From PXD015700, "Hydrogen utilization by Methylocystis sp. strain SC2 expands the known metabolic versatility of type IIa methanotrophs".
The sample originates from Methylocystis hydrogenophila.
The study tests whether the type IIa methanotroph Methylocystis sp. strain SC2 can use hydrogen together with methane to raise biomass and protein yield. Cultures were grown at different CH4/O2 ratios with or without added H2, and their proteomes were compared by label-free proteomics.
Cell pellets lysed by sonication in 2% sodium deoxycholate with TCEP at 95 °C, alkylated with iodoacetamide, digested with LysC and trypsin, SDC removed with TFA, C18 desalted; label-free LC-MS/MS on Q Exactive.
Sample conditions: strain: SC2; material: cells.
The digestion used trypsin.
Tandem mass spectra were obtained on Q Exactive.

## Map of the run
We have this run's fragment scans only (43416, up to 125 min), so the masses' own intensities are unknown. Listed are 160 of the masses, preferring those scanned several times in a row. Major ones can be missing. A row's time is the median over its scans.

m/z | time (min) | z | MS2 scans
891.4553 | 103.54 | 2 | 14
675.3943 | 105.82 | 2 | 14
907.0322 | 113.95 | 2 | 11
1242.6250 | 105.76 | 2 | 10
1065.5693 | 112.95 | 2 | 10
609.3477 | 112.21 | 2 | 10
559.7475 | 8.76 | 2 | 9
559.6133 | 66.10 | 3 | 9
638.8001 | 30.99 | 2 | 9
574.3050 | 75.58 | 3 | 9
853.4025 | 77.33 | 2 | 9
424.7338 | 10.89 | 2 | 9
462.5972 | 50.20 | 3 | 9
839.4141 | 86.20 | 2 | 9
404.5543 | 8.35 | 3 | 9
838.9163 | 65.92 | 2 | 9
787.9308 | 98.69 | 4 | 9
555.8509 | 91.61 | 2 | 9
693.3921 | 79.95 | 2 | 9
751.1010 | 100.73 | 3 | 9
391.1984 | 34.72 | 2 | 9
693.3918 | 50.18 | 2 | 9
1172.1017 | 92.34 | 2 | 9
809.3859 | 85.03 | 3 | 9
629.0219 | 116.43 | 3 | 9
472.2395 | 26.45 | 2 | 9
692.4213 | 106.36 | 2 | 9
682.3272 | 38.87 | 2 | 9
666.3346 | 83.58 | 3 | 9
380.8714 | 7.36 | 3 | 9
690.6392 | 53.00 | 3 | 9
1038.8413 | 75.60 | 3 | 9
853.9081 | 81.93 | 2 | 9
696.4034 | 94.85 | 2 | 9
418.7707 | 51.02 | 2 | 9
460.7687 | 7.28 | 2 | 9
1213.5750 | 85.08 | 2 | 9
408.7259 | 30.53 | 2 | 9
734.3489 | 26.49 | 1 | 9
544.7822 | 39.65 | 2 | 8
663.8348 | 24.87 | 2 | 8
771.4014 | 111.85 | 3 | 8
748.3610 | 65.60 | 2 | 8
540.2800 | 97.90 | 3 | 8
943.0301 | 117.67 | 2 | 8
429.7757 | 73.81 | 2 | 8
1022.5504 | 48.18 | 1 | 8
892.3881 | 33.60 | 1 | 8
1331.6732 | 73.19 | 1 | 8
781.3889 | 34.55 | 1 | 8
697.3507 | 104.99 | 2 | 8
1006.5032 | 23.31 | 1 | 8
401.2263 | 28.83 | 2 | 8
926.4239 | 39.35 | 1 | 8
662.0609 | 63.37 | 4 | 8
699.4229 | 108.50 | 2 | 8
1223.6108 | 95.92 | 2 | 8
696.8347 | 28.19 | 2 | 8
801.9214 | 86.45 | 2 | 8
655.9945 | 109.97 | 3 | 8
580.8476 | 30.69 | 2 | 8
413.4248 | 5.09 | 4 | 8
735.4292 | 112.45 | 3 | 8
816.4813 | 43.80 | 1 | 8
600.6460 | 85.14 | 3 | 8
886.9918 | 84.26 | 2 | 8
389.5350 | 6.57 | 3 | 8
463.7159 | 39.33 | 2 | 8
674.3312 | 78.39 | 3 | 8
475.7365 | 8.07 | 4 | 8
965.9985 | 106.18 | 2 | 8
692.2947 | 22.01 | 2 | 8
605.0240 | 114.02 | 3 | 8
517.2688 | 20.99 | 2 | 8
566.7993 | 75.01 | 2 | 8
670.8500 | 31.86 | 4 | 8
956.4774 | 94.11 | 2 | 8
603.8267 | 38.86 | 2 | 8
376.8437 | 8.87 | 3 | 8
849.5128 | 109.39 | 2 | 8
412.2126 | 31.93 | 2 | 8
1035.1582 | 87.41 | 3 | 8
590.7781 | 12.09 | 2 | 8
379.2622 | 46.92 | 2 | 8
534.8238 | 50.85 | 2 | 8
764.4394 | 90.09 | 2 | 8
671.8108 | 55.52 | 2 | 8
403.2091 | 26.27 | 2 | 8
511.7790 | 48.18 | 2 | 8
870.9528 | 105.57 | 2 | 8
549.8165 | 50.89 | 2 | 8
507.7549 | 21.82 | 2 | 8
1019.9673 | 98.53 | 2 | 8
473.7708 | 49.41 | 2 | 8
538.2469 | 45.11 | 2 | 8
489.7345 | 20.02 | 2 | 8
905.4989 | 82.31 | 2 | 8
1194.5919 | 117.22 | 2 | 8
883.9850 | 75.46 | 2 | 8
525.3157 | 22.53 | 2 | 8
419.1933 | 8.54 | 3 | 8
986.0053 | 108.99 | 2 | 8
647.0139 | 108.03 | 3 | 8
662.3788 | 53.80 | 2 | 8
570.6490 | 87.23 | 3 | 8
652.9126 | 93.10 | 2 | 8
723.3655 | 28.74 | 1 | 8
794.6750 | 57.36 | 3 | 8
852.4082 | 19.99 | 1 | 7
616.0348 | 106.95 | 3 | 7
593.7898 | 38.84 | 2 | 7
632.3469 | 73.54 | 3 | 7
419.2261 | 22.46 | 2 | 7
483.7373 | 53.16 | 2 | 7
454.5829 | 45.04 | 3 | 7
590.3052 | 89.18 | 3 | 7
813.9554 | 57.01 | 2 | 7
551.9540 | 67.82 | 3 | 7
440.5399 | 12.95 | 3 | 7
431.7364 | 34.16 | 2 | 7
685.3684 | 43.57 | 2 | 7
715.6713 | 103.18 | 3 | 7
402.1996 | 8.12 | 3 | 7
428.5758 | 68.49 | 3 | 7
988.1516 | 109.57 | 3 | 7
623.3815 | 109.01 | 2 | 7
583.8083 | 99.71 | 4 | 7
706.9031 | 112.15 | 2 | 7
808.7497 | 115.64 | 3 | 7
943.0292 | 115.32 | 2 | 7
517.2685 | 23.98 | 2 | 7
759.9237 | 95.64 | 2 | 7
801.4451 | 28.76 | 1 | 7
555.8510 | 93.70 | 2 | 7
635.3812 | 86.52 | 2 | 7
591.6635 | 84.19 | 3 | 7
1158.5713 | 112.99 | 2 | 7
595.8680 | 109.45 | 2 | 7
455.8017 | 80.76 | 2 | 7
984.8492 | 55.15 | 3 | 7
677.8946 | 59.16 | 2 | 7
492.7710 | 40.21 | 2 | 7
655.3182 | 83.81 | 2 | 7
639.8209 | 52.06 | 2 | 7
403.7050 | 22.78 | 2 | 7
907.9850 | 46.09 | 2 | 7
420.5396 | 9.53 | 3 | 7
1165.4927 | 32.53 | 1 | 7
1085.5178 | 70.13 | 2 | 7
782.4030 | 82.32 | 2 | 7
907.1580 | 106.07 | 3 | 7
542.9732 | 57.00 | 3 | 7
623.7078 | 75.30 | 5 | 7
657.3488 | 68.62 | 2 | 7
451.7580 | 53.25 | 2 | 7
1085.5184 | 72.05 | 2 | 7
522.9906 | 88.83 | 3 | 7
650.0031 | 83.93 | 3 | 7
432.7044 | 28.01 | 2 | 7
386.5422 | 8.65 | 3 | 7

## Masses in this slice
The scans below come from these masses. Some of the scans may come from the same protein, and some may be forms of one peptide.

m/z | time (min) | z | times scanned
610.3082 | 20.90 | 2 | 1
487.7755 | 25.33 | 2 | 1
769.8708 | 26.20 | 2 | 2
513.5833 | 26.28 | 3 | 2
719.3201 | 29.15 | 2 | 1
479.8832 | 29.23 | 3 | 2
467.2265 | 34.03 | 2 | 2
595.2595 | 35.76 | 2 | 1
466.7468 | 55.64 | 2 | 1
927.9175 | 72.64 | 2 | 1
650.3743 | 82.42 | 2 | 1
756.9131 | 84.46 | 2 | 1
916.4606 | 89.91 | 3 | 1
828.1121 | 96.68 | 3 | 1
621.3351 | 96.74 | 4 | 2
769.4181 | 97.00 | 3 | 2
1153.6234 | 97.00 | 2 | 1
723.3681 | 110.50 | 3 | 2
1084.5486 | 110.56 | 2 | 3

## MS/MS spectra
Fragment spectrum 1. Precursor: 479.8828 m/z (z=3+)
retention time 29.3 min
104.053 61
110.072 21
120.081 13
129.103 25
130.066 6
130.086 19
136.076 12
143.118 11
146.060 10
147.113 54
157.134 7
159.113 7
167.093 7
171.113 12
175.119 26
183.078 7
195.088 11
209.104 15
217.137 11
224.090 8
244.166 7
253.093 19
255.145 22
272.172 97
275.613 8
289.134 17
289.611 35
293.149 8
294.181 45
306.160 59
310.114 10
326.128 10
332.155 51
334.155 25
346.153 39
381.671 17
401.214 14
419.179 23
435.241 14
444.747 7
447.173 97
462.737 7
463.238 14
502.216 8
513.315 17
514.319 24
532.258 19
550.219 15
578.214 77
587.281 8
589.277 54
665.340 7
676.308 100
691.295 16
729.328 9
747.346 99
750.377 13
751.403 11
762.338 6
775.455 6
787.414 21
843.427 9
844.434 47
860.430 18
Peptide: DHGHMLASGMEPR, 99%
Protein: Pyruvate dehydrogenase E1 component subunit alpha (pdhA, A0ABX6EC69, Methylocystis rosea)
Annotated peaks:
104.053 61 M immonium
110.072 21 H immonium
120.081 13 ?
129.103 25 ?
130.066 6 ?
130.086 19 ?
136.076 12 ?
143.118 11 ?
146.060 10 ?
147.113 54 ?
157.134 7 ?
159.113 7 ?
167.093 7 int(HG-CO)
171.113 12 ?
175.119 26 y1
183.078 7 ?
195.088 11 int(HG)
209.104 15 ?
217.137 11 ?
224.090 8 b4++
244.166 7 ?
253.093 19 b2
255.145 22 y2-NH3
272.172 97 y2
275.613 8 ?
289.134 17 ?
289.611 35 b5++
293.149 8 ?
294.181 45 ?
306.160 59 ?
310.114 10 b3
326.128 10 int(GHM)
332.155 51 ?
334.155 25 ?
346.153 39 b6++
381.671 17 b7++
401.214 14 y3
419.179 23 a4
435.241 14 ?
444.747 7 ?
447.173 97 b4
462.737 7 ?
463.238 14 ?
502.216 8 ?
513.315 17 ?
514.319 24 ?
532.258 19 y4
550.219 15 a5
578.214 77 b5
587.281 8 ?
589.277 54 y5
665.340 7 ?
676.308 100 y6
691.295 16 b6
729.328 9 y7-H2O
747.346 99 y7
750.377 13 ?
751.403 11 ?
762.338 6 b7
775.455 6 ?
787.414 21 ?
843.427 9 ?
844.434 47 ?
860.430 18 y8

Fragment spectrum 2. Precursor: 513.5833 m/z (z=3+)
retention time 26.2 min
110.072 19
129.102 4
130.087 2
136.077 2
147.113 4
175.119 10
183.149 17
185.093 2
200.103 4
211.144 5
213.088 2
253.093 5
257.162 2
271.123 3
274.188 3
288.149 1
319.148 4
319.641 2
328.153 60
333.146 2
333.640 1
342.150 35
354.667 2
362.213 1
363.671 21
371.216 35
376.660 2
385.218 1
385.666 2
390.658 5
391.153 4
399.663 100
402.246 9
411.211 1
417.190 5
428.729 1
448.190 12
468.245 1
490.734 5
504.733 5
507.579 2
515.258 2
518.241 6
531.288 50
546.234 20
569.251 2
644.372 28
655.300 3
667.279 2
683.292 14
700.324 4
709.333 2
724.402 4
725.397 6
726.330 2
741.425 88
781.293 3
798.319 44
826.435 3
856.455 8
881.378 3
Peptide: MREEHDPIEQVR, 99%
Protein: Pyruvate dehydrogenase E1 component subunit alpha (pdhA, A0ABX6EC69, Methylocystis rosea)
Annotated peaks:
110.072 19 H immonium
129.102 4 ?
130.087 2 ?
136.077 2 ?
147.113 4 ?
175.119 10 y1
183.149 17 int(PI-CO)
185.093 2 int(DP-CO)
200.103 4 ?
211.144 5 int(PI)
213.088 2 int(DP)
253.093 5 int(HD)
257.162 2 y2-NH3
271.123 3 b2-NH3
274.188 3 y2
288.149 1 b2
319.148 4 ?
319.641 2 ?
328.153 60 ?
333.146 2 b5-H2O++
333.640 1 b5-NH3++
342.150 35 b5++
354.667 2 ?
362.213 1 y6-H2O++
363.671 21 ?
371.216 35 y6++
376.660 2 ?
385.218 1 y3-NH3
385.666 2 ?
390.658 5 b6-H2O++
391.153 4 b6-NH3++
399.663 100 b6++
402.246 9 y3
411.211 1 ?
417.190 5 b3
428.729 1 y7++
448.190 12 b7++
468.245 1 int(PIEQ)
490.734 5 ?
504.733 5 b8++
507.579 2 precursor-H2O+++
515.258 2 ?
518.241 6 a4
531.288 50 y4
546.234 20 b4
569.251 2 b9++
644.372 28 y5
655.300 3 a5
667.279 2 ?
683.292 14 b5
700.324 4 ?
709.333 2 ?
724.402 4 y6-NH3
725.397 6 ?
726.330 2 ?
741.425 88 y6
781.293 3 b6-NH3
798.319 44 b6
826.435 3 ?
856.455 8 y7
881.378 3 ?

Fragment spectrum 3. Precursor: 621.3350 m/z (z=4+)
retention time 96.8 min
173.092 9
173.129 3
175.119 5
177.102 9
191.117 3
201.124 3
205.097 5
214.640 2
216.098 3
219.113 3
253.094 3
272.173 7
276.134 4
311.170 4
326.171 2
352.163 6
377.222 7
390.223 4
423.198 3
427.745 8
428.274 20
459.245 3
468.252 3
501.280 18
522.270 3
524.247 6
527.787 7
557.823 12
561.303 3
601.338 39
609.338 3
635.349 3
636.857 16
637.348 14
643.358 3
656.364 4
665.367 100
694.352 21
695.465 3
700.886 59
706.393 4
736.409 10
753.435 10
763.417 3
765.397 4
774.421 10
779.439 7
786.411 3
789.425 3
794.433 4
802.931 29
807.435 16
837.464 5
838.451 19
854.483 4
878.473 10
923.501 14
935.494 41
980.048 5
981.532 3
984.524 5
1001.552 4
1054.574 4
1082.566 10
Peptide: TAVDHLGIAGFAGASLFTPLDRPR, 99%
Protein: Glucans biosynthesis protein (EHO51_09525, A0A3G8M6Y4, Methylocystis rosea)
Annotated peaks:
173.092 9 b2
173.129 3 int(SL-CO)
175.119 5 y1
177.102 9 int(GF-CO)
191.117 3 int(FA-CO)
201.124 3 int(SL)
205.097 5 int(GF)
214.640 2 y3++
216.098 3 int(GAS)
219.113 3 int(FA)
253.094 3 int(DH)
272.173 7 y2
276.134 4 int(AGF)
311.170 4 ?
326.171 2 int(PLD)
352.163 6 int(VDH)
377.222 7 y6++
390.223 4 ?
423.198 3 int(AVDH)
427.745 8 y7++
428.274 20 y3
459.245 3 b10-H2O++
468.252 3 b10++
501.280 18 y8++
522.270 3 ?
524.247 6 b5
527.787 7 ?
557.823 12 y9++
561.303 3 ?
601.338 39 y10++
609.338 3 ?
635.349 3 ?
636.857 16 y11++
637.348 14 ?
643.358 3 ?
656.364 4 y12-H2O++
665.367 100 y12++
694.352 21 b7
695.465 3 ?
700.886 59 y13++
706.393 4 ?
736.409 10 y6-NH3
753.435 10 y6
763.417 3 ?
765.397 4 ?
774.421 10 y14++
779.439 7 a8
786.411 3 ?
789.425 3 b8-H2O
794.433 4 y23+++
802.931 29 y15++
807.435 16 b8
837.464 5 y7-NH3
838.451 19 y16++
854.483 4 y7
878.473 10 b9
923.501 14 y18++
935.494 41 b10
980.048 5 y19++
981.532 3 ?
984.524 5 y8-NH3
1001.552 4 y8
1054.574 4 a11
1082.566 10 b11

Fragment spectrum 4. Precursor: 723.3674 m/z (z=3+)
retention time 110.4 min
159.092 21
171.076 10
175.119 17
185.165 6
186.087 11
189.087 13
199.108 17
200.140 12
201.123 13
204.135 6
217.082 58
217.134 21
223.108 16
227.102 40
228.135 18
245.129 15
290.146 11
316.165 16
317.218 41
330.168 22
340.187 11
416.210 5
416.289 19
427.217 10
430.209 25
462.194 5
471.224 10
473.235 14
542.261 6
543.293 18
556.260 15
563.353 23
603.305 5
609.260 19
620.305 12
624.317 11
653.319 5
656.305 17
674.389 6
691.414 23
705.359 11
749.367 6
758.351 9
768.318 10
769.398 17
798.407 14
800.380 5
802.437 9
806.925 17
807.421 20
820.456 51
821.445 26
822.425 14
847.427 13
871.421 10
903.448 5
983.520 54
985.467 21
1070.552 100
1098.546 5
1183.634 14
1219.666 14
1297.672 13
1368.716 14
Peptide: TDLPEPFANLSYEQFVGIK, 99%
Protein: Glucans biosynthesis protein (EHO51_09525, A0A3G8M6Y4, Methylocystis rosea)
Annotated peaks:
159.092 21 ?
171.076 10 ?
175.119 17 ?
185.165 6 ?
186.087 11 int(AN)
189.087 13 a2
199.108 17 int(PE-CO)
200.140 12 int(NL-CO)
201.123 13 int(LS)
204.135 6 ?
217.082 58 b2
217.134 21 int(PF-CO)
223.108 16 ?
227.102 40 int(PE)
228.135 18 int(NL)
245.129 15 int(PF)
290.146 11 ?
316.165 16 int(PFA)
317.218 41 y3
330.168 22 b3
340.187 11 int(LPE)
416.210 5 ?
416.289 19 y4
427.217 10 b4
430.209 25 int(PFAN)
462.194 5 ?
471.224 10 int(PEPF)
473.235 14 ?
542.261 6 int(PEPFA)
543.293 18 int(PFANL)
556.260 15 b5
563.353 23 y5
603.305 5 ?
609.260 19 ?
620.305 12 ?
624.317 11 ?
653.319 5 b6
656.305 17 int(PEPFAN)
674.389 6 y6-NH3
691.414 23 y6
705.359 11 ?
749.367 6 ?
758.351 9 ?
768.318 10 ?
769.398 17 ?
798.407 14 y14-NH3++
800.380 5 b7
802.437 9 y7-H2O
806.925 17 y14++
807.421 20 y14++ iso1
820.456 51 y7
821.445 26 ?
822.425 14 ?
847.427 13 ?
871.421 10 b8
903.448 5 ?
983.520 54 y8
985.467 21 b9
1070.552 100 y9
1098.546 5 b10
1183.634 14 y10
1219.666 14 ?
1297.672 13 y11
1368.716 14 y12

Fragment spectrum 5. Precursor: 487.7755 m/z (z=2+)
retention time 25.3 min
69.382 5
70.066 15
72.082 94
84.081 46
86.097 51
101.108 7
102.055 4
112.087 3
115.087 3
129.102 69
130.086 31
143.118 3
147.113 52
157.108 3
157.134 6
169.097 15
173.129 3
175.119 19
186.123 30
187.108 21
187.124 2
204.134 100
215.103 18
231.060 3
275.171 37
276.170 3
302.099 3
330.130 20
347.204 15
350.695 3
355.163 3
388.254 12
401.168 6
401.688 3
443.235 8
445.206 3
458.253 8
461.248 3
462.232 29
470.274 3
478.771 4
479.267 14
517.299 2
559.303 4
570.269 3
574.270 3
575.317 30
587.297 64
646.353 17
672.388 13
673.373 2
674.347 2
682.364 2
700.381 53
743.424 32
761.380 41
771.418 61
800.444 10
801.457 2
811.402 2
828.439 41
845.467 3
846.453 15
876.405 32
Peptide: RVMAELAGK, 99%
Protein: Pyruvate dehydrogenase E1 component subunit alpha (pdhA, A0ABX6EC69, Methylocystis rosea)
Annotated peaks:
69.382 5 ?
70.066 15 ?
72.082 94 V immonium
84.081 46 K-NH3 immonium
86.097 51 L/I immonium
101.108 7 K immonium
102.055 4 E immonium
112.087 3 R-NH3 immonium
115.087 3 ?
129.102 69 y1-H2O
130.086 31 y1-NH3
143.118 3 ?
147.113 52 y1
157.108 3 ?
157.134 6 ?
169.097 15 ?
173.129 3 ?
175.119 19 ?
186.123 30 y2-H2O
187.108 21 y2-NH3
187.124 2 ?
204.134 100 y2
215.103 18 ?
231.060 3 ?
275.171 37 y3
276.170 3 ?
302.099 3 ?
330.130 20 ?
347.204 15 ?
350.695 3 b6++
355.163 3 ?
388.254 12 y4
401.168 6 ?
401.688 3 ?
443.235 8 ?
445.206 3 ?
458.253 8 b4
461.248 3 ?
462.232 29 ?
470.274 3 ?
478.771 4 precursor-H2O++
479.267 14 precursor-NH3++
517.299 2 y5
559.303 4 a5
570.269 3 b5-NH3
574.270 3 ?
575.317 30 ?
587.297 64 b5
646.353 17 ?
672.388 13 a6
673.373 2 ?
674.347 2 ?
682.364 2 b6-H2O
700.381 53 b6
743.424 32 a7
761.380 41 ?
771.418 61 b7
800.444 10 a8
801.457 2 ?
811.402 2 ?
828.439 41 b8
845.467 3 ?
846.453 15 ?
876.405 32 ?

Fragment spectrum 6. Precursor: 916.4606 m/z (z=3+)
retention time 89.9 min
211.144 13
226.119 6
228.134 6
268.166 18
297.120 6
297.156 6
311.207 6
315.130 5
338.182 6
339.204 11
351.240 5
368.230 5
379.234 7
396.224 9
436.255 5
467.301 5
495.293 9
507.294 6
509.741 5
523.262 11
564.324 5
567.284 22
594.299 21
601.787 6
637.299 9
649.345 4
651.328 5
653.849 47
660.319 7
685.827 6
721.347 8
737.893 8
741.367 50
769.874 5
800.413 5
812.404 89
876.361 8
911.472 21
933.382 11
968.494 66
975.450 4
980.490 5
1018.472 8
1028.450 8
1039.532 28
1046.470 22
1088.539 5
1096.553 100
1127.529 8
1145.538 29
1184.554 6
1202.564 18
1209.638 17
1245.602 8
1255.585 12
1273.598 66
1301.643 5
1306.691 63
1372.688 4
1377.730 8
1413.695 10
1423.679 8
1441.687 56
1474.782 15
Peptide: EANFYGGHGIVGAPAPIGAGVAFANAYR, 99%
Protein: Pyruvate dehydrogenase E1 component subunit alpha (pdhA, A0ABX6EC69, Methylocystis rosea)
Annotated peaks:
211.144 13 int(PI)
226.119 6 int(GAP)
228.134 6 int(VGA)
268.166 18 int(PIG)
297.120 6 b3-H2O
297.156 6 int(GAPA)
311.207 6 ?
315.130 5 b3
338.182 6 y2
339.204 11 int(APIG)
351.240 5 ?
368.230 5 ?
379.234 7 int(PAPI)
396.224 9 int(PIGAG)
436.255 5 int(PAPIG)
467.301 5 ?
495.293 9 int(PIGAGV)
507.294 6 int(PAPIGA)
509.741 5 ?
523.262 11 y4
564.324 5 ?
567.284 22 ?
594.299 21 y5
601.787 6 b12++
637.299 9 b13++
649.345 4 ?
651.328 5 ?
653.849 47 y13++
660.319 7 ?
685.827 6 b14++
721.347 8 b15++
737.893 8 y15++
741.367 50 y6
769.874 5 b16++
800.413 5 ?
812.404 89 y7
876.361 8 b8
911.472 21 y8
933.382 11 b9
968.494 66 y9
975.450 4 ?
980.490 5 ?
1018.472 8 a10
1028.450 8 b10-H2O
1039.532 28 y10
1046.470 22 b10
1088.539 5 ?
1096.553 100 y11
1127.529 8 b11-H2O
1145.538 29 b11
1184.554 6 b12-H2O
1202.564 18 b12
1209.638 17 y12
1245.602 8 a13
1255.585 12 b13-H2O
1273.598 66 b13
1301.643 5 ?
1306.691 63 y13
1372.688 4 ?
1377.730 8 y14
1413.695 10 a15
1423.679 8 b15-H2O
1441.687 56 b15
1474.782 15 y15

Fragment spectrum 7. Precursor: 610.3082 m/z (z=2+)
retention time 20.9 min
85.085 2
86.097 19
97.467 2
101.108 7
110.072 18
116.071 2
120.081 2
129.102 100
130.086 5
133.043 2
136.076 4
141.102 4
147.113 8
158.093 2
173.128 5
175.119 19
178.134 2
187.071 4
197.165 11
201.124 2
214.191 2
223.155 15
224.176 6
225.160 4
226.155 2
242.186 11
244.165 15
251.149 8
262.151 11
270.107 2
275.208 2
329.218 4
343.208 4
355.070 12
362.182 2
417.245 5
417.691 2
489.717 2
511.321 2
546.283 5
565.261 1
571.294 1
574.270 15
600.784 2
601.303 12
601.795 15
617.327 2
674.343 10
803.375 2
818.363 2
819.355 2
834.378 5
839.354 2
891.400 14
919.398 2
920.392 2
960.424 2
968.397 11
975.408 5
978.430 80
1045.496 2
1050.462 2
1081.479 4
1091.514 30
Peptide: no confident match

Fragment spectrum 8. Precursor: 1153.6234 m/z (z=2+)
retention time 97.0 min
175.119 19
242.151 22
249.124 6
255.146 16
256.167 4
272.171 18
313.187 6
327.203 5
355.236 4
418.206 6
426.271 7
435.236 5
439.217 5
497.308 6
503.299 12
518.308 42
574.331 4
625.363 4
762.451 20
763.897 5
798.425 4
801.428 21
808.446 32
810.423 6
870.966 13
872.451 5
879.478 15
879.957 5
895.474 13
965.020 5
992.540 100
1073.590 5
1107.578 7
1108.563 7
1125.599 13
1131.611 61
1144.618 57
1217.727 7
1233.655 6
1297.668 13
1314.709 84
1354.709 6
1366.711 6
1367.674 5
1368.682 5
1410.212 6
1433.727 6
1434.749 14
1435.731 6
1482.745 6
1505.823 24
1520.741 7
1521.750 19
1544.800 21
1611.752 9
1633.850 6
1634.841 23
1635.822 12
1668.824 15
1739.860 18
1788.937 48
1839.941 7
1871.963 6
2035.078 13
Peptide: FTLRPGEATLIDTELTLYPR, 99%
Protein: Glucans biosynthesis protein (EHO51_09525, A0A3G8M6Y4, Methylocystis rosea)
Annotated peaks:
175.119 19 y1
242.151 22 ?
249.124 6 b2
255.146 16 y2-NH3
256.167 4 ?
272.171 18 y2
313.187 6 ?
327.203 5 ?
355.236 4 ?
418.206 6 y3-NH3
426.271 7 ?
435.236 5 y3
439.217 5 ?
497.308 6 ?
503.299 12 ?
518.308 42 b4
574.331 4 ?
625.363 4 ?
762.451 20 y6
763.897 5 b14-H2O++
798.425 4 ?
801.428 21 b7
808.446 32 ?
810.423 6 ?
870.966 13 b16-H2O++
872.451 5 b8
879.478 15 ?
879.957 5 b16++
895.474 13 ?
965.020 5 ?
992.540 100 y8
1073.590 5 ?
1107.578 7 y9
1108.563 7 ?
1125.599 13 ?
1131.611 61 ?
1144.618 57 precursor-H2O++
1217.727 7 ?
1233.655 6 ?
1297.668 13 b12-NH3
1314.709 84 b12
1354.709 6 ?
1366.711 6 ?
1367.674 5 ?
1368.682 5 ?
1410.212 6 ?
1433.727 6 ?
1434.749 14 ?
1435.731 6 ?
1482.745 6 ?
1505.823 24 y13
1520.741 7 ?
1521.750 19 ?
1544.800 21 b14
1611.752 9 ?
1633.850 6 ?
1634.841 23 ?
1635.822 12 ?
1668.824 15 ?
1739.860 18 ?
1788.937 48 y16
1839.941 7 ?
1871.963 6 ?
2035.078 13 b18

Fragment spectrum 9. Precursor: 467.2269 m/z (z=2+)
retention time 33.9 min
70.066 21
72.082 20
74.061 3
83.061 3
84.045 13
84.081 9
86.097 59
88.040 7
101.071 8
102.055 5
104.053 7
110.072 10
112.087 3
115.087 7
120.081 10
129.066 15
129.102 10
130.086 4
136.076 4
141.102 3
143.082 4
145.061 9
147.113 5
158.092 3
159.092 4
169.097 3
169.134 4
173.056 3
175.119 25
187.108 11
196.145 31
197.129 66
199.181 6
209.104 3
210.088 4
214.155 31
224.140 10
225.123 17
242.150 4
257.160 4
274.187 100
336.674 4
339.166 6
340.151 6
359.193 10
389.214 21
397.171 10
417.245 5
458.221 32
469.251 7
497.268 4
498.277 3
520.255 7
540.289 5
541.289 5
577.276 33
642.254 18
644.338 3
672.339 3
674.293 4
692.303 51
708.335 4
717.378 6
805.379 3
Peptide: QIDGMDVR, 99%
Protein: Pyruvate dehydrogenase E1 component subunit alpha (pdhA, A0ABX6EC69, Methylocystis rosea)
Annotated peaks:
70.066 21 ?
72.082 20 V immonium
74.061 3 ?
83.061 3 ?
84.045 13 Q-NH3 immonium
84.081 9 ?
86.097 59 L/I immonium
88.040 7 D immonium
101.071 8 a1
102.055 5 ?
104.053 7 M immonium
110.072 10 ?
112.087 3 R-NH3 immonium
115.087 7 ?
120.081 10 ?
129.066 15 ?
129.102 10 ?
130.086 4 ?
136.076 4 ?
141.102 3 ?
143.082 4 ?
145.061 9 int(DG-CO)
147.113 5 ?
158.092 3 y1-NH3
159.092 4 ?
169.097 3 ?
169.134 4 ?
173.056 3 int(DG)
175.119 25 y1
187.108 11 ?
196.145 31 ?
197.129 66 ?
199.181 6 ?
209.104 3 ?
210.088 4 ?
214.155 31 a2
224.140 10 b2-H2O
225.123 17 b2-NH3
242.150 4 b2
257.160 4 y2-NH3
274.187 100 y2
336.674 4 ?
339.166 6 b3-H2O
340.151 6 b3-NH3
359.193 10 ?
389.214 21 y3
397.171 10 b4-NH3
417.245 5 ?
458.221 32 precursor-H2O++
469.251 7 ?
497.268 4 ?
498.277 3 ?
520.255 7 y4
540.289 5 ?
541.289 5 ?
577.276 33 y5
642.254 18 b6-H2O
644.338 3 ?
672.339 3 ?
674.293 4 y6-H2O
692.303 51 y6
708.335 4 ?
717.378 6 ?
805.379 3 ?

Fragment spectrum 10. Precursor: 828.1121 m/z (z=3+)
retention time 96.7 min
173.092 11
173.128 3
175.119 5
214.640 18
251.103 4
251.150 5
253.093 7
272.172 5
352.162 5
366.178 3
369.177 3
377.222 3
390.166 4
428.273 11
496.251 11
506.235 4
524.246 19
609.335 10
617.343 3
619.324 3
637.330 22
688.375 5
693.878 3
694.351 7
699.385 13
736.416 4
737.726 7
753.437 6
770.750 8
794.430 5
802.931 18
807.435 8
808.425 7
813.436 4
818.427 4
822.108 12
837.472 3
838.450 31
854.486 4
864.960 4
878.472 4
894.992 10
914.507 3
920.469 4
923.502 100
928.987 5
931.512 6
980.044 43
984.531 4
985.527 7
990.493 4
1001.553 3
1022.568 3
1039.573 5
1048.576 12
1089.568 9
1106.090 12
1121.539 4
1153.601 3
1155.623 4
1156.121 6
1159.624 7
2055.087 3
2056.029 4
Same neutral mass as scan 3, in a different charge state and at about the same time. Shared peaks include scan 3's y6++, y7, y8, y15++, y16++, y18++, y19++ and y23+++.
Peptide: TAVDHLGIAGFAGASLFTPLDRPR, 99%
Protein: Glucans biosynthesis protein (EHO51_09525, A0A3G8M6Y4, Methylocystis rosea)
Annotated peaks:
173.092 11 b2
173.128 3 ?
175.119 5 y1
214.640 18 y3++
251.103 4 ?
251.150 5 int(HL)
253.093 7 int(DH)
272.172 5 y2
352.162 5 int(VDH)
366.178 3 int(DHL)
369.177 3 b4-H2O
377.222 3 y6++
390.166 4 ?
428.273 11 y3
496.251 11 a5
506.235 4 b5-H2O
524.246 19 b5
609.335 10 a6
617.343 3 ?
619.324 3 b6-H2O
637.330 22 b6
688.375 5 ?
693.878 3 ?
694.351 7 b7
699.385 13 ?
736.416 4 y6-NH3
737.726 7 y21+++
753.437 6 y6
770.750 8 y22+++
794.430 5 y23+++
802.931 18 y15++
807.435 8 b8
808.425 7 ?
813.436 4 ?
818.427 4 ?
822.108 12 precursor-H2O+++
837.472 3 ?
838.450 31 y16++
854.486 4 y7
864.960 4 ?
878.472 4 b9
894.992 10 y17++
914.507 3 ?
920.469 4 ?
923.502 100 y18++
928.987 5 ?
931.512 6 ?
980.044 43 y19++
984.531 4 y8-NH3
985.527 7 ?
990.493 4 ?
1001.553 3 y8
1022.568 3 ?
1039.573 5 y20-H2O++
1048.576 12 y20++
1089.568 9 ?
1106.090 12 b22++
1121.539 4 ?
1153.601 3 b12
1155.623 4 y22++
1156.121 6 y22++ iso1
1159.624 7 ?
2055.087 3 ?
2056.029 4 ?

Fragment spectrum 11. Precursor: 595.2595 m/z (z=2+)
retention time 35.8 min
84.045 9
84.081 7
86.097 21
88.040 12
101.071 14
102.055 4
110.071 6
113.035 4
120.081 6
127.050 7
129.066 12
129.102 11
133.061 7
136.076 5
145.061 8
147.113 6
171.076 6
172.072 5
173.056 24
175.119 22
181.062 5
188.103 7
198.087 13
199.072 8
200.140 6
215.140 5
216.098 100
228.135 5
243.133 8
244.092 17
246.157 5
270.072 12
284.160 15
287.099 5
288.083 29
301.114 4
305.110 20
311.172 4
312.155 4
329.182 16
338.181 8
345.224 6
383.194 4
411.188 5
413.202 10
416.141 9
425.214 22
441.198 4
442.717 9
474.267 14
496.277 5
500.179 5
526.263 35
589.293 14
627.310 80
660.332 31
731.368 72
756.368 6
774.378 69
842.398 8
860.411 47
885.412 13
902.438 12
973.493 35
Peptide: DGDQFTTSYR, 99%
Protein: Pyruvate dehydrogenase E1 component subunit alpha (pdhA, A0ABX6EC69, Methylocystis rosea)
Annotated peaks:
84.045 9 Q-NH3 immonium
84.081 7 ?
86.097 21 ?
88.040 12 a1
101.071 14 Q immonium
102.055 4 ?
110.071 6 ?
113.035 4 ?
120.081 6 F immonium
127.050 7 ?
129.066 12 ?
129.102 11 ?
133.061 7 ?
136.076 5 Y immonium
145.061 8 a2
147.113 6 ?
171.076 6 ?
172.072 5 ?
173.056 24 b2
175.119 22 y1
181.062 5 ?
188.103 7 ?
198.087 13 ?
199.072 8 ?
200.140 6 ?
215.140 5 ?
216.098 100 ?
228.135 5 ?
243.133 8 ?
244.092 17 ?
246.157 5 ?
270.072 12 b3-H2O
284.160 15 ?
287.099 5 ?
288.083 29 b3
301.114 4 int(GDQ)
305.110 20 ?
311.172 4 ?
312.155 4 ?
329.182 16 ?
338.181 8 y2
345.224 6 ?
383.194 4 ?
411.188 5 ?
413.202 10 ?
416.141 9 b4
425.214 22 y3
441.198 4 ?
442.717 9 y7-H2O++
474.267 14 ?
496.277 5 ?
500.179 5 ?
526.263 35 y4
589.293 14 ?
627.310 80 y5
660.332 31 ?
731.368 72 ?
756.368 6 y6-H2O
774.378 69 y6
842.398 8 ?
860.411 47 ?
885.412 13 y7-NH3
902.438 12 y7
973.493 35 ?

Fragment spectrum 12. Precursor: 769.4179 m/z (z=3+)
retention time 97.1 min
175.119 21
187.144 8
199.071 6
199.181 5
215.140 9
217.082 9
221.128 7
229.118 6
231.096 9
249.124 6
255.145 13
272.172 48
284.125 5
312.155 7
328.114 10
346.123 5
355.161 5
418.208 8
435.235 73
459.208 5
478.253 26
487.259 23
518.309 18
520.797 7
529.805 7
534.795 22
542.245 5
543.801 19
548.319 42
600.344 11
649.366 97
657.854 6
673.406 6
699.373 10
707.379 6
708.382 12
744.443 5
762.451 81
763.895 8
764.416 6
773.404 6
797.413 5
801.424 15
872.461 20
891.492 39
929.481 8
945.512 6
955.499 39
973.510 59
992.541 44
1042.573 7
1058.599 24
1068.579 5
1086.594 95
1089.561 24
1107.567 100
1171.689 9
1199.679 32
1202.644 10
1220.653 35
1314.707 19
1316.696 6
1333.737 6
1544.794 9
The same neutral mass as scan 8, at another charge and at about the same time. The peaks in common include scan 8's b12, b14, y1, y2, y3, y6, y8 and y9.
Peptide: FTLRPGEATLIDTELTLYPR, 99%
Protein: Glucans biosynthesis protein (EHO51_09525, A0A3G8M6Y4, Methylocystis rosea)
Annotated peaks:
175.119 21 y1
187.144 8 int(TL-CO)
199.071 6 int(DT-H2O)
199.181 5 ?
215.140 9 int(TL)
217.082 9 int(DT)
221.128 7 a2
229.118 6 int(ID)
231.096 9 int(TE)
249.124 6 b2
255.145 13 y2-NH3
272.172 48 y2
284.125 5 int(PGE)
312.155 7 ?
328.114 10 int(DTE-H2O)
346.123 5 int(DTE)
355.161 5 int(PGEA)
418.208 8 y3-NH3
435.235 73 y3
459.208 5 int(IDTE)
478.253 26 b9-H2O++
487.259 23 b9++
518.309 18 b4
520.797 7 ?
529.805 7 ?
534.795 22 b10-H2O++
542.245 5 ?
543.801 19 b10++
548.319 42 y4
600.344 11 b11++
649.366 97 y5
657.854 6 b12++
673.406 6 ?
699.373 10 b13-H2O++
707.379 6 ?
708.382 12 b13++
744.443 5 y6-H2O
762.451 81 y6
763.895 8 b14-H2O++
764.416 6 ?
773.404 6 ?
797.413 5 ?
801.424 15 b7
872.461 20 b8
891.492 39 y7
929.481 8 ?
945.512 6 a9
955.499 39 b9-H2O
973.510 59 b9
992.541 44 y8
1042.573 7 ?
1058.599 24 a10
1068.579 5 b10-H2O
1086.594 95 b10
1089.561 24 y9-H2O
1107.567 100 y9
1171.689 9 a11
1199.679 32 b11
1202.644 10 y10-H2O
1220.653 35 y10
1314.707 19 b12
1316.696 6 ?
1333.737 6 y11
1544.794 9 b14

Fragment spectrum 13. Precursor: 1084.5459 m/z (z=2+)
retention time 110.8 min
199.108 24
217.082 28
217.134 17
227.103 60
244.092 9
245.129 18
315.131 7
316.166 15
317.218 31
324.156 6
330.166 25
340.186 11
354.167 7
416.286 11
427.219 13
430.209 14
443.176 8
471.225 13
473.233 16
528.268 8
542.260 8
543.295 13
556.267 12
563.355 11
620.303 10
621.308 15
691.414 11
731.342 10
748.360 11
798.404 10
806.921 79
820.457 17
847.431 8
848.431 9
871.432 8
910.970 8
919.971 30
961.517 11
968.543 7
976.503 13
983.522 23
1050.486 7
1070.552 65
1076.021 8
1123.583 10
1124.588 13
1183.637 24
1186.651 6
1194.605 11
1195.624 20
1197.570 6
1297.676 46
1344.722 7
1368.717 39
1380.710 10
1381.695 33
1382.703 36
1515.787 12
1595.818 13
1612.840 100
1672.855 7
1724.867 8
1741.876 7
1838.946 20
The same neutral mass as scan 4, in a different charge state and at about the same time. Recurring here: that scan's y6, y7, y8, y9, y10, y11, y12 and y14++.
Peptide: TDLPEPFANLSYEQFVGIK, 99%
Protein: Glucans biosynthesis protein (EHO51_09525, A0A3G8M6Y4, Methylocystis rosea)
Annotated peaks:
199.108 24 int(PE-CO)
217.082 28 b2
217.134 17 int(PF-CO)
227.103 60 int(PE)
244.092 9 ?
245.129 18 int(PF)
315.131 7 ?
316.166 15 int(PFA)
317.218 31 y3
324.156 6 int(PEP)
330.166 25 b3
340.186 11 int(LPE)
354.167 7 ?
416.286 11 y4
427.219 13 b4
430.209 14 int(PFAN)
443.176 8 ?
471.225 13 int(PEPF)
473.233 16 ?
528.268 8 a5
542.260 8 int(PEPFA)
543.295 13 int(PFANL)
556.267 12 b5
563.355 11 y5
620.303 10 ?
621.308 15 ?
691.414 11 y6
731.342 10 ?
748.360 11 ?
798.404 10 y14-NH3++
806.921 79 y14++
820.457 17 y7
847.431 8 ?
848.431 9 ?
871.432 8 ?
910.970 8 y16-H2O++
919.971 30 y16++
961.517 11 ?
968.543 7 ?
976.503 13 ?
983.522 23 y8
1050.486 7 ?
1070.552 65 y9
1076.021 8 ?
1123.583 10 ?
1124.588 13 ?
1183.637 24 y10
1186.651 6 ?
1194.605 11 ?
1195.624 20 ?
1197.570 6 ?
1297.676 46 y11
1344.722 7 ?
1368.717 39 y12
1380.710 10 ?
1381.695 33 ?
1382.703 36 ?
1515.787 12 y13
1595.818 13 y14-NH3
1612.840 100 y14
1672.855 7 ?
1724.867 8 y15-NH3
1741.876 7 y15
1838.946 20 y16

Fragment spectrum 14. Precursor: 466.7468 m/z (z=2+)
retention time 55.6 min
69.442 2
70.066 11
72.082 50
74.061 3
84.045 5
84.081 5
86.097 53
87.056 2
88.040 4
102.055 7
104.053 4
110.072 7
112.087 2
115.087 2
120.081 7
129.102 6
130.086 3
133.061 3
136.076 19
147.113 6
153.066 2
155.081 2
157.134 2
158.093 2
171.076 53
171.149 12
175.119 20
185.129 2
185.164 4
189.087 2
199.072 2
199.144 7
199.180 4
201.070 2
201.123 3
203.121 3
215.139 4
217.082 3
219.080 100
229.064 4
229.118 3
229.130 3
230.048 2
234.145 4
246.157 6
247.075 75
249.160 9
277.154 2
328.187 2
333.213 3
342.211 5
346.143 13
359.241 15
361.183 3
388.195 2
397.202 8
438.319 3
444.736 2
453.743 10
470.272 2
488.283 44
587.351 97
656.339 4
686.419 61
Peptide: DMVVELAR, 99%
Protein: Glucans biosynthesis protein (EHO51_09525, A0A3G8M6Y4, Methylocystis rosea)
Annotated peaks:
69.442 2 ?
70.066 11 ?
72.082 50 V immonium
74.061 3 ?
84.045 5 E-H2O immonium
84.081 5 ?
86.097 53 L/I immonium
87.056 2 ?
88.040 4 a1
102.055 7 E immonium
104.053 4 M immonium
110.072 7 ?
112.087 2 R-NH3 immonium
115.087 2 ?
120.081 7 ?
129.102 6 ?
130.086 3 ?
133.061 3 ?
136.076 19 ?
147.113 6 ?
153.066 2 ?
155.081 2 ?
157.134 2 int(LA-CO)
158.093 2 y1-NH3
171.076 53 ?
171.149 12 int(VV-CO)
175.119 20 y1
185.129 2 int(LA)
185.164 4 ?
189.087 2 ?
199.072 2 ?
199.144 7 int(VV)
199.180 4 ?
201.070 2 ?
201.123 3 int(VE-CO)
203.121 3 ?
215.139 4 ?
217.082 3 ?
219.080 100 a2
229.064 4 b2-H2O
229.118 3 int(VE)
229.130 3 y2-NH3
230.048 2 ?
234.145 4 ?
246.157 6 y2
247.075 75 b2
249.160 9 ?
277.154 2 ?
328.187 2 int(VVE)
333.213 3 ?
342.211 5 y3-NH3
346.143 13 b3
359.241 15 y3
361.183 3 ?
388.195 2 ?
397.202 8 ?
438.319 3 ?
444.736 2 ?
453.743 10 ?
470.272 2 y4-H2O
488.283 44 y4
587.351 97 y5
656.339 4 ?
686.419 61 y6

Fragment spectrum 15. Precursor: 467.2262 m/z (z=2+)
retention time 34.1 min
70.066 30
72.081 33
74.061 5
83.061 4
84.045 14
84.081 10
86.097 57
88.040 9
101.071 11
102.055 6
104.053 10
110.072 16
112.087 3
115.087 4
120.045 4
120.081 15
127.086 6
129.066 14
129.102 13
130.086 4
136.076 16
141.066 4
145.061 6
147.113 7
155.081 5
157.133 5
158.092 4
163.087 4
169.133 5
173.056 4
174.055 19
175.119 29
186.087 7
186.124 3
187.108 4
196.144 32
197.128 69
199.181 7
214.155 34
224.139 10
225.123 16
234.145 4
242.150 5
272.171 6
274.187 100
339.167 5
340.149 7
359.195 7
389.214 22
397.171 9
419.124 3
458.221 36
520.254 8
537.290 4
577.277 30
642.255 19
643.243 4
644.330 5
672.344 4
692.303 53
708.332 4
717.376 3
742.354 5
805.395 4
The same precursor as scan 9 and at about the same time. Recurring here: scan 9's b2, y1, y2, y3, y4, y5 and y6.
Peptide: QIDGMDVR, 99%
Protein: Pyruvate dehydrogenase E1 component subunit alpha (pdhA, A0ABX6EC69, Methylocystis rosea)
Annotated peaks:
70.066 30 ?
72.081 33 V immonium
74.061 5 ?
83.061 4 ?
84.045 14 Q-NH3 immonium
84.081 10 ?
86.097 57 L/I immonium
88.040 9 D immonium
101.071 11 a1
102.055 6 ?
104.053 10 M immonium
110.072 16 ?
112.087 3 R-NH3 immonium
115.087 4 ?
120.045 4 ?
120.081 15 ?
127.086 6 ?
129.066 14 ?
129.102 13 ?
130.086 4 ?
136.076 16 ?
141.066 4 ?
145.061 6 int(DG-CO)
147.113 7 ?
155.081 5 ?
157.133 5 ?
158.092 4 y1-NH3
163.087 4 ?
169.133 5 ?
173.056 4 int(DG)
174.055 19 ?
175.119 29 y1
186.087 7 ?
186.124 3 ?
187.108 4 ?
196.144 32 ?
197.128 69 ?
199.181 7 ?
214.155 34 a2
224.139 10 b2-H2O
225.123 16 b2-NH3
234.145 4 ?
242.150 5 b2
272.171 6 ?
274.187 100 y2
339.167 5 b3-H2O
340.149 7 b3-NH3
359.195 7 ?
389.214 22 y3
397.171 9 b4-NH3
419.124 3 int(DGMD)
458.221 36 precursor-H2O++
520.254 8 y4
537.290 4 ?
577.277 30 y5
642.255 19 b6-H2O
643.243 4 b6-NH3
644.330 5 ?
672.344 4 ?
692.303 53 y6
708.332 4 ?
717.376 3 ?
742.354 5 ?
805.395 4 ?

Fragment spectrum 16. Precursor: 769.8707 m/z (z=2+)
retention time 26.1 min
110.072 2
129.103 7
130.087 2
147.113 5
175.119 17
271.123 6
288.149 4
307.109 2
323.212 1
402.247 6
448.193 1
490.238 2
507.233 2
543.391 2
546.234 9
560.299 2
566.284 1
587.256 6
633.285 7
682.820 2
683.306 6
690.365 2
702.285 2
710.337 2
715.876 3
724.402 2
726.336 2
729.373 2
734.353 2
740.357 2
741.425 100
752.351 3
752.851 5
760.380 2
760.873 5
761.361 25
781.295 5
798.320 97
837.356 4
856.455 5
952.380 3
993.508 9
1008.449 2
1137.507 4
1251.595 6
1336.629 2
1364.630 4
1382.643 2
Same neutral mass as scan 2, in a different charge state and at about the same time. The peaks in common include scan 2's b2, b4, b6, b7++, y1, y3, y6 and y7.
Peptide: MREEHDPIEQVR, 99%
Protein: Pyruvate dehydrogenase E1 component subunit alpha (pdhA, A0ABX6EC69, Methylocystis rosea)
Annotated peaks:
110.072 2 H immonium
129.103 7 ?
130.087 2 ?
147.113 5 ?
175.119 17 y1
271.123 6 b2-NH3
288.149 4 b2
307.109 2 ?
323.212 1 ?
402.247 6 y3
448.193 1 b7++
490.238 2 ?
507.233 2 ?
543.391 2 ?
546.234 9 b4
560.299 2 ?
566.284 1 ?
587.256 6 ?
633.285 7 b10++
682.820 2 b11++
683.306 6 ?
690.365 2 ?
702.285 2 ?
710.337 2 ?
715.876 3 ?
724.402 2 y6-NH3
726.336 2 ?
729.373 2 ?
734.353 2 ?
740.357 2 ?
741.425 100 y6
752.351 3 ?
752.851 5 ?
760.380 2 ?
760.873 5 precursor-H2O++
761.361 25 precursor-NH3++
781.295 5 b6-NH3
798.320 97 b6
837.356 4 ?
856.455 5 y7
952.380 3 ?
993.508 9 y8
1008.449 2 b8
1137.507 4 b9
1251.595 6 y10
1336.629 2 a11
1364.630 4 b11
1382.643 2 ?

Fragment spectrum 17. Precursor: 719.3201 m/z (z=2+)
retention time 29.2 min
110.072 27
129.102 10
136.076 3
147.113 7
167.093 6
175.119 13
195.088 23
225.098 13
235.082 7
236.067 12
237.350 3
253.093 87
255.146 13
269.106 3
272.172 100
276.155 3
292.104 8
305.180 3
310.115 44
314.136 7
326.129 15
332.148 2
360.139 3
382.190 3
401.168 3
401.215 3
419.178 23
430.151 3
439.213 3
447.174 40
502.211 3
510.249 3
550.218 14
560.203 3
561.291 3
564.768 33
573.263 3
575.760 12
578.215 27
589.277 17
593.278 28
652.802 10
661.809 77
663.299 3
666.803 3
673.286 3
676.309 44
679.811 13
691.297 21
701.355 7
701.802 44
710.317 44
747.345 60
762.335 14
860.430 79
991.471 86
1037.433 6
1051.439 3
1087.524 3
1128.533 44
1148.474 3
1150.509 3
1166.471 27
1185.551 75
The same neutral mass as scan 1, at another charge and at about the same time. Recurring here: scan 1's b7, y1, y2, y3, y5, y6, y7 and y8.
Peptide: DHGHMLASGMEPR, 99%
Protein: Pyruvate dehydrogenase E1 component subunit alpha (pdhA, A0ABX6EC69, Methylocystis rosea)
Annotated peaks:
110.072 27 H immonium
129.102 10 ?
136.076 3 ?
147.113 7 ?
167.093 6 int(HG-CO)
175.119 13 y1
195.088 23 int(HG)
225.098 13 a2
235.082 7 b2-H2O
236.067 12 ?
237.350 3 ?
253.093 87 b2
255.146 13 y2-NH3
269.106 3 int(HM)
272.172 100 y2
276.155 3 ?
292.104 8 b3-H2O
305.180 3 ?
310.115 44 b3
314.136 7 ?
326.129 15 int(GHM)
332.148 2 int(HGH)
360.139 3 ?
382.190 3 int(HML)
401.168 3 ?
401.215 3 y3
419.178 23 a4
430.151 3 ?
439.213 3 int(GHML)
447.174 40 b4
502.211 3 ?
510.249 3 ?
550.218 14 a5
560.203 3 b5-H2O
561.291 3 ?
564.768 33 y10++
573.263 3 ?
575.760 12 ?
578.215 27 b5
589.277 17 y5
593.278 28 y11++
652.802 10 y12-H2O++
661.809 77 y12++
663.299 3 a6
666.803 3 ?
673.286 3 b6-H2O
676.309 44 y6
679.811 13 ?
691.297 21 b6
701.355 7 ?
701.802 44 ?
710.317 44 precursor-H2O++
747.345 60 y7
762.335 14 b7
860.430 79 y8
991.471 86 y9
1037.433 6 b10
1051.439 3 ?
1087.524 3 ?
1128.533 44 y10
1148.474 3 ?
1150.509 3 ?
1166.471 27 b11
1185.551 75 y11

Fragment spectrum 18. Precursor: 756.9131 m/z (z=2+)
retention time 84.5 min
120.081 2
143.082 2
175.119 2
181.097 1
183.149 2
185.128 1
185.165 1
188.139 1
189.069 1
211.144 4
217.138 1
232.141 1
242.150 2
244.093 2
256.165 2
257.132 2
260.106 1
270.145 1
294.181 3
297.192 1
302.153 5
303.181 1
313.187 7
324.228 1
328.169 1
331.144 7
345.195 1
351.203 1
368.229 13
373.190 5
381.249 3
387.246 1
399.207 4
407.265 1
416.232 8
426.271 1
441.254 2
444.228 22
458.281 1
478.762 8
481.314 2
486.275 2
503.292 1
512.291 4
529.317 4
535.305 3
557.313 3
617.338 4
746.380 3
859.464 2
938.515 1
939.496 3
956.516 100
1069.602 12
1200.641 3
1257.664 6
Peptide: AALGMIPIENSIAGR, 99%
Protein: prephenate dehydratase (pheA, A0A9W6GVA5, Methylocystis echinoides)
Annotated peaks:
120.081 2 ?
143.082 2 b2
175.119 2 y1
181.097 1 ?
183.149 2 int(IP-CO)
185.128 1 int(AL)
185.165 1 ?
188.139 1 ?
189.069 1 int(GM)
211.144 4 int(IP)
217.138 1 ?
232.141 1 y2
242.150 2 int(ALG)
244.093 2 int(EN)
256.165 2 b3
257.132 2 ?
260.106 1 ?
270.145 1 ?
294.181 3 ?
297.192 1 ?
302.153 5 int(LGM)
303.181 1 y3
313.187 7 b4
324.228 1 int(IPI)
328.169 1 ?
331.144 7 ?
345.195 1 ?
351.203 1 ?
368.229 13 ?
373.190 5 int(ALGM)
381.249 3 ?
387.246 1 ?
399.207 4 int(GMIP)
407.265 1 ?
416.232 8 a5
426.271 1 ?
441.254 2 ?
444.228 22 b5
458.281 1 ?
478.762 8 y9++
481.314 2 ?
486.275 2 ?
503.292 1 y5
512.291 4 ?
529.317 4 a6
535.305 3 y10++
557.313 3 b6
617.338 4 y6
746.380 3 y7
859.464 2 y8
938.515 1 y9-H2O
939.496 3 y9-NH3
956.516 100 y9
1069.602 12 y10
1200.641 3 y11
1257.664 6 y12

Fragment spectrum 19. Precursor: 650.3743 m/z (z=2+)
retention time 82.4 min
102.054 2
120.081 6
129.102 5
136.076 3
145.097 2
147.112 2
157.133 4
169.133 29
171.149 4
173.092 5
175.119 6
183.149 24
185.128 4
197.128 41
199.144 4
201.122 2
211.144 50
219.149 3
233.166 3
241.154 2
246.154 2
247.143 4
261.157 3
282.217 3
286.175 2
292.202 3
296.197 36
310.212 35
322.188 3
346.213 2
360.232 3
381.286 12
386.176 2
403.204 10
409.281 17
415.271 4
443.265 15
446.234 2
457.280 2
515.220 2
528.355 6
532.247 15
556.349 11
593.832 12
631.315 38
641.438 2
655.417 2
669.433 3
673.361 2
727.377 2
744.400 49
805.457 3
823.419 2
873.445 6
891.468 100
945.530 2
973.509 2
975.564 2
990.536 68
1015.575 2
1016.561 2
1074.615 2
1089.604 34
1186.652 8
Peptide: LPVVFIVENNR, 99%
Protein: Pyruvate dehydrogenase E1 component subunit alpha (pdhA, A0ABX6EC69, Methylocystis rosea)
Annotated peaks:
102.054 2 E immonium
120.081 6 F immonium
129.102 5 ?
136.076 3 ?
145.097 2 ?
147.112 2 ?
157.133 4 ?
169.133 29 int(PV-CO)
171.149 4 int(VV-CO)
173.092 5 ?
175.119 6 y1
183.149 24 a2
185.128 4 ?
197.128 41 int(PV)
199.144 4 int(VV)
201.122 2 ?
211.144 50 b2
219.149 3 int(VF-CO)
233.166 3 int(FI-CO)
241.154 2 ?
246.154 2 ?
247.143 4 int(VF)
261.157 3 int(FI)
282.217 3 a3
286.175 2 ?
292.202 3 b3-H2O
296.197 36 int(PVV)
310.212 35 b3
322.188 3 ?
346.213 2 int(VVF)
360.232 3 ?
381.286 12 a4
386.176 2 y3-NH3
403.204 10 y3
409.281 17 b4
415.271 4 ?
443.265 15 int(PVVF)
446.234 2 y7++
457.280 2 ?
515.220 2 y4-NH3
528.355 6 a5
532.247 15 y4
556.349 11 b5
593.832 12 y10++
631.315 38 y5
641.438 2 a6
655.417 2 int(PVVFIV)
669.433 3 b6
673.361 2 ?
727.377 2 y6-NH3
744.400 49 y6
805.457 3 ?
823.419 2 ?
873.445 6 ?
891.468 100 y7
945.530 2 ?
973.509 2 y8-NH3
975.564 2 ?
990.536 68 y8
1015.575 2 ?
1016.561 2 ?
1074.615 2 ?
1089.604 34 y9
1186.652 8 y10
Likely interfering peptide: LAHILAEGLGVEANLAEAR [z=3] - b2 185.128, y2 246.154, b3 322.188, y6 673.361, b8 805.457, y8 873.445, b10 975.564

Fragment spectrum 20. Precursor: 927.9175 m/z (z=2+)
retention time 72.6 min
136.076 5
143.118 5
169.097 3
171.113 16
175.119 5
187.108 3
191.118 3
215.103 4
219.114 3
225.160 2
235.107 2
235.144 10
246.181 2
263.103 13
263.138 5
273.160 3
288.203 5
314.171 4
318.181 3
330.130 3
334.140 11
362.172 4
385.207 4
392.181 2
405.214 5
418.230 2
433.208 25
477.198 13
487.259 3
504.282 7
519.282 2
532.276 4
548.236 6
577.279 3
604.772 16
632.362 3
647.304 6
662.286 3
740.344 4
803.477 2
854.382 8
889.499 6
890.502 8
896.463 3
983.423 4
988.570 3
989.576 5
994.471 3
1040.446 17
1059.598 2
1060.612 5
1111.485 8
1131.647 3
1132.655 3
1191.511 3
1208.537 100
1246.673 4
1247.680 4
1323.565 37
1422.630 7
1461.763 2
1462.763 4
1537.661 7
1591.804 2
Peptide: VAFDVDPAGENYC[+57.0215]ELR, 99%
Protein: Glucans biosynthesis protein (EHO51_09525, A0A3G8M6Y4, Methylocystis rosea)
Annotated peaks:
136.076 5 Y immonium
143.118 5 a2
169.097 3 int(PA)
171.113 16 b2
175.119 5 y1
187.108 3 int(DV-CO)
191.118 3 int(AF-CO)
215.103 4 int(DV)
219.114 3 int(AF)
225.160 2 ?
235.107 2 int(FD-CO)
235.144 10 ?
246.181 2 ?
263.103 13 int(FD)
263.138 5 ?
273.160 3 ?
288.203 5 y2
314.171 4 ?
318.181 3 b3
330.130 3 int(DVD)
334.140 11 int(AFD)
362.172 4 int(FDV)
385.207 4 ?
392.181 2 ?
405.214 5 a4
418.230 2 ?
433.208 25 b4
477.198 13 int(FDVD)
487.259 3 ?
504.282 7 a5
519.282 2 ?
532.276 4 b5
548.236 6 ?
577.279 3 y4
604.772 16 y10++
632.362 3 ?
647.304 6 b6
662.286 3 y11++
740.344 4 y5
803.477 2 ?
854.382 8 y6
889.499 6 ?
890.502 8 ?
896.463 3 ?
983.423 4 y7
988.570 3 ?
989.576 5 ?
994.471 3 ?
1040.446 17 y8
1059.598 2 ?
1060.612 5 ?
1111.485 8 y9
1131.647 3 ?
1132.655 3 ?
1191.511 3 y10-NH3
1208.537 100 y10
1246.673 4 ?
1247.680 4 ?
1323.565 37 y11
1422.630 7 y12
1461.763 2 ?
1462.763 4 ?
1537.661 7 y13
1591.804 2 ?
Likely interfering peptide: VYESQDAAVSGILTGDVK [z=2] - y2 246.181, b2 263.138, b3 392.181, y4 418.230, y6 632.362, y9 889.499, y10 988.570, y11 1059.598

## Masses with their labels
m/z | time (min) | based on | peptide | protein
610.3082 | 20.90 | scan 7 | not assigned | -
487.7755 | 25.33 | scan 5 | RVMAELAGK | pdhA
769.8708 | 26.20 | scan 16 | MREEHDPIEQVR | pdhA
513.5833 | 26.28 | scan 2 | MREEHDPIEQVR | pdhA
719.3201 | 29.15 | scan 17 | DHGHMLASGMEPR | pdhA
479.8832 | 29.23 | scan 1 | DHGHMLASGMEPR | pdhA
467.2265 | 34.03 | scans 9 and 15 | QIDGMDVR | pdhA
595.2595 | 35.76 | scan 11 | DGDQFTTSYR | pdhA
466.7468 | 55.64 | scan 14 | DMVVELAR | Glucans biosynthesis protein (A0A3G8M6Y4)
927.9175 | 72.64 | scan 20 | VAFDVDPAGENYC[+57.0215]ELR | Glucans biosynthesis protein (A0A3G8M6Y4)
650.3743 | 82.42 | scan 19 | LPVVFIVENNR | pdhA
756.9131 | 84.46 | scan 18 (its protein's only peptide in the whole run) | AALGMIPIENSIAGR | pheA (rests on one peptide)
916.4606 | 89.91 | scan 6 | EANFYGGHGIVGAPAPIGAGVAFANAYR | pdhA
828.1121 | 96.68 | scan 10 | TAVDHLGIAGFAGASLFTPLDRPR | Glucans biosynthesis protein (A0A3G8M6Y4)
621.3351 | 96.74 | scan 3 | TAVDHLGIAGFAGASLFTPLDRPR | Glucans biosynthesis protein (A0A3G8M6Y4)
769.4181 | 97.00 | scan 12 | FTLRPGEATLIDTELTLYPR | Glucans biosynthesis protein (A0A3G8M6Y4)
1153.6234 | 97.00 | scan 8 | FTLRPGEATLIDTELTLYPR | Glucans biosynthesis protein (A0A3G8M6Y4)
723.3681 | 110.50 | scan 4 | TDLPEPFANLSYEQFVGIK | Glucans biosynthesis protein (A0A3G8M6Y4)
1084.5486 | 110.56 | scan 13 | TDLPEPFANLSYEQFVGIK | Glucans biosynthesis protein (A0A3G8M6Y4)

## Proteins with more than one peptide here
- Scans 1, 2, 5, 6, 9, 11, 15, 16, 17 and 19: 7 peptides of Pyruvate dehydrogenase E1 component subunit alpha (pdhA, A0ABX6EC69, Methylocystis rosea). These scans cover residues 72-103, 121-148, 180-190, 219-226 and 275-286 of its 334 residues.
- Scans 3, 4, 8, 10, 12, 13, 14 and 20: 5 peptides of Glucans biosynthesis protein (EHO51_09525, A0A3G8M6Y4, Methylocystis rosea). These scans cover residues 46-53, 65-83, 238-281 and 479-494 of its 514 residues.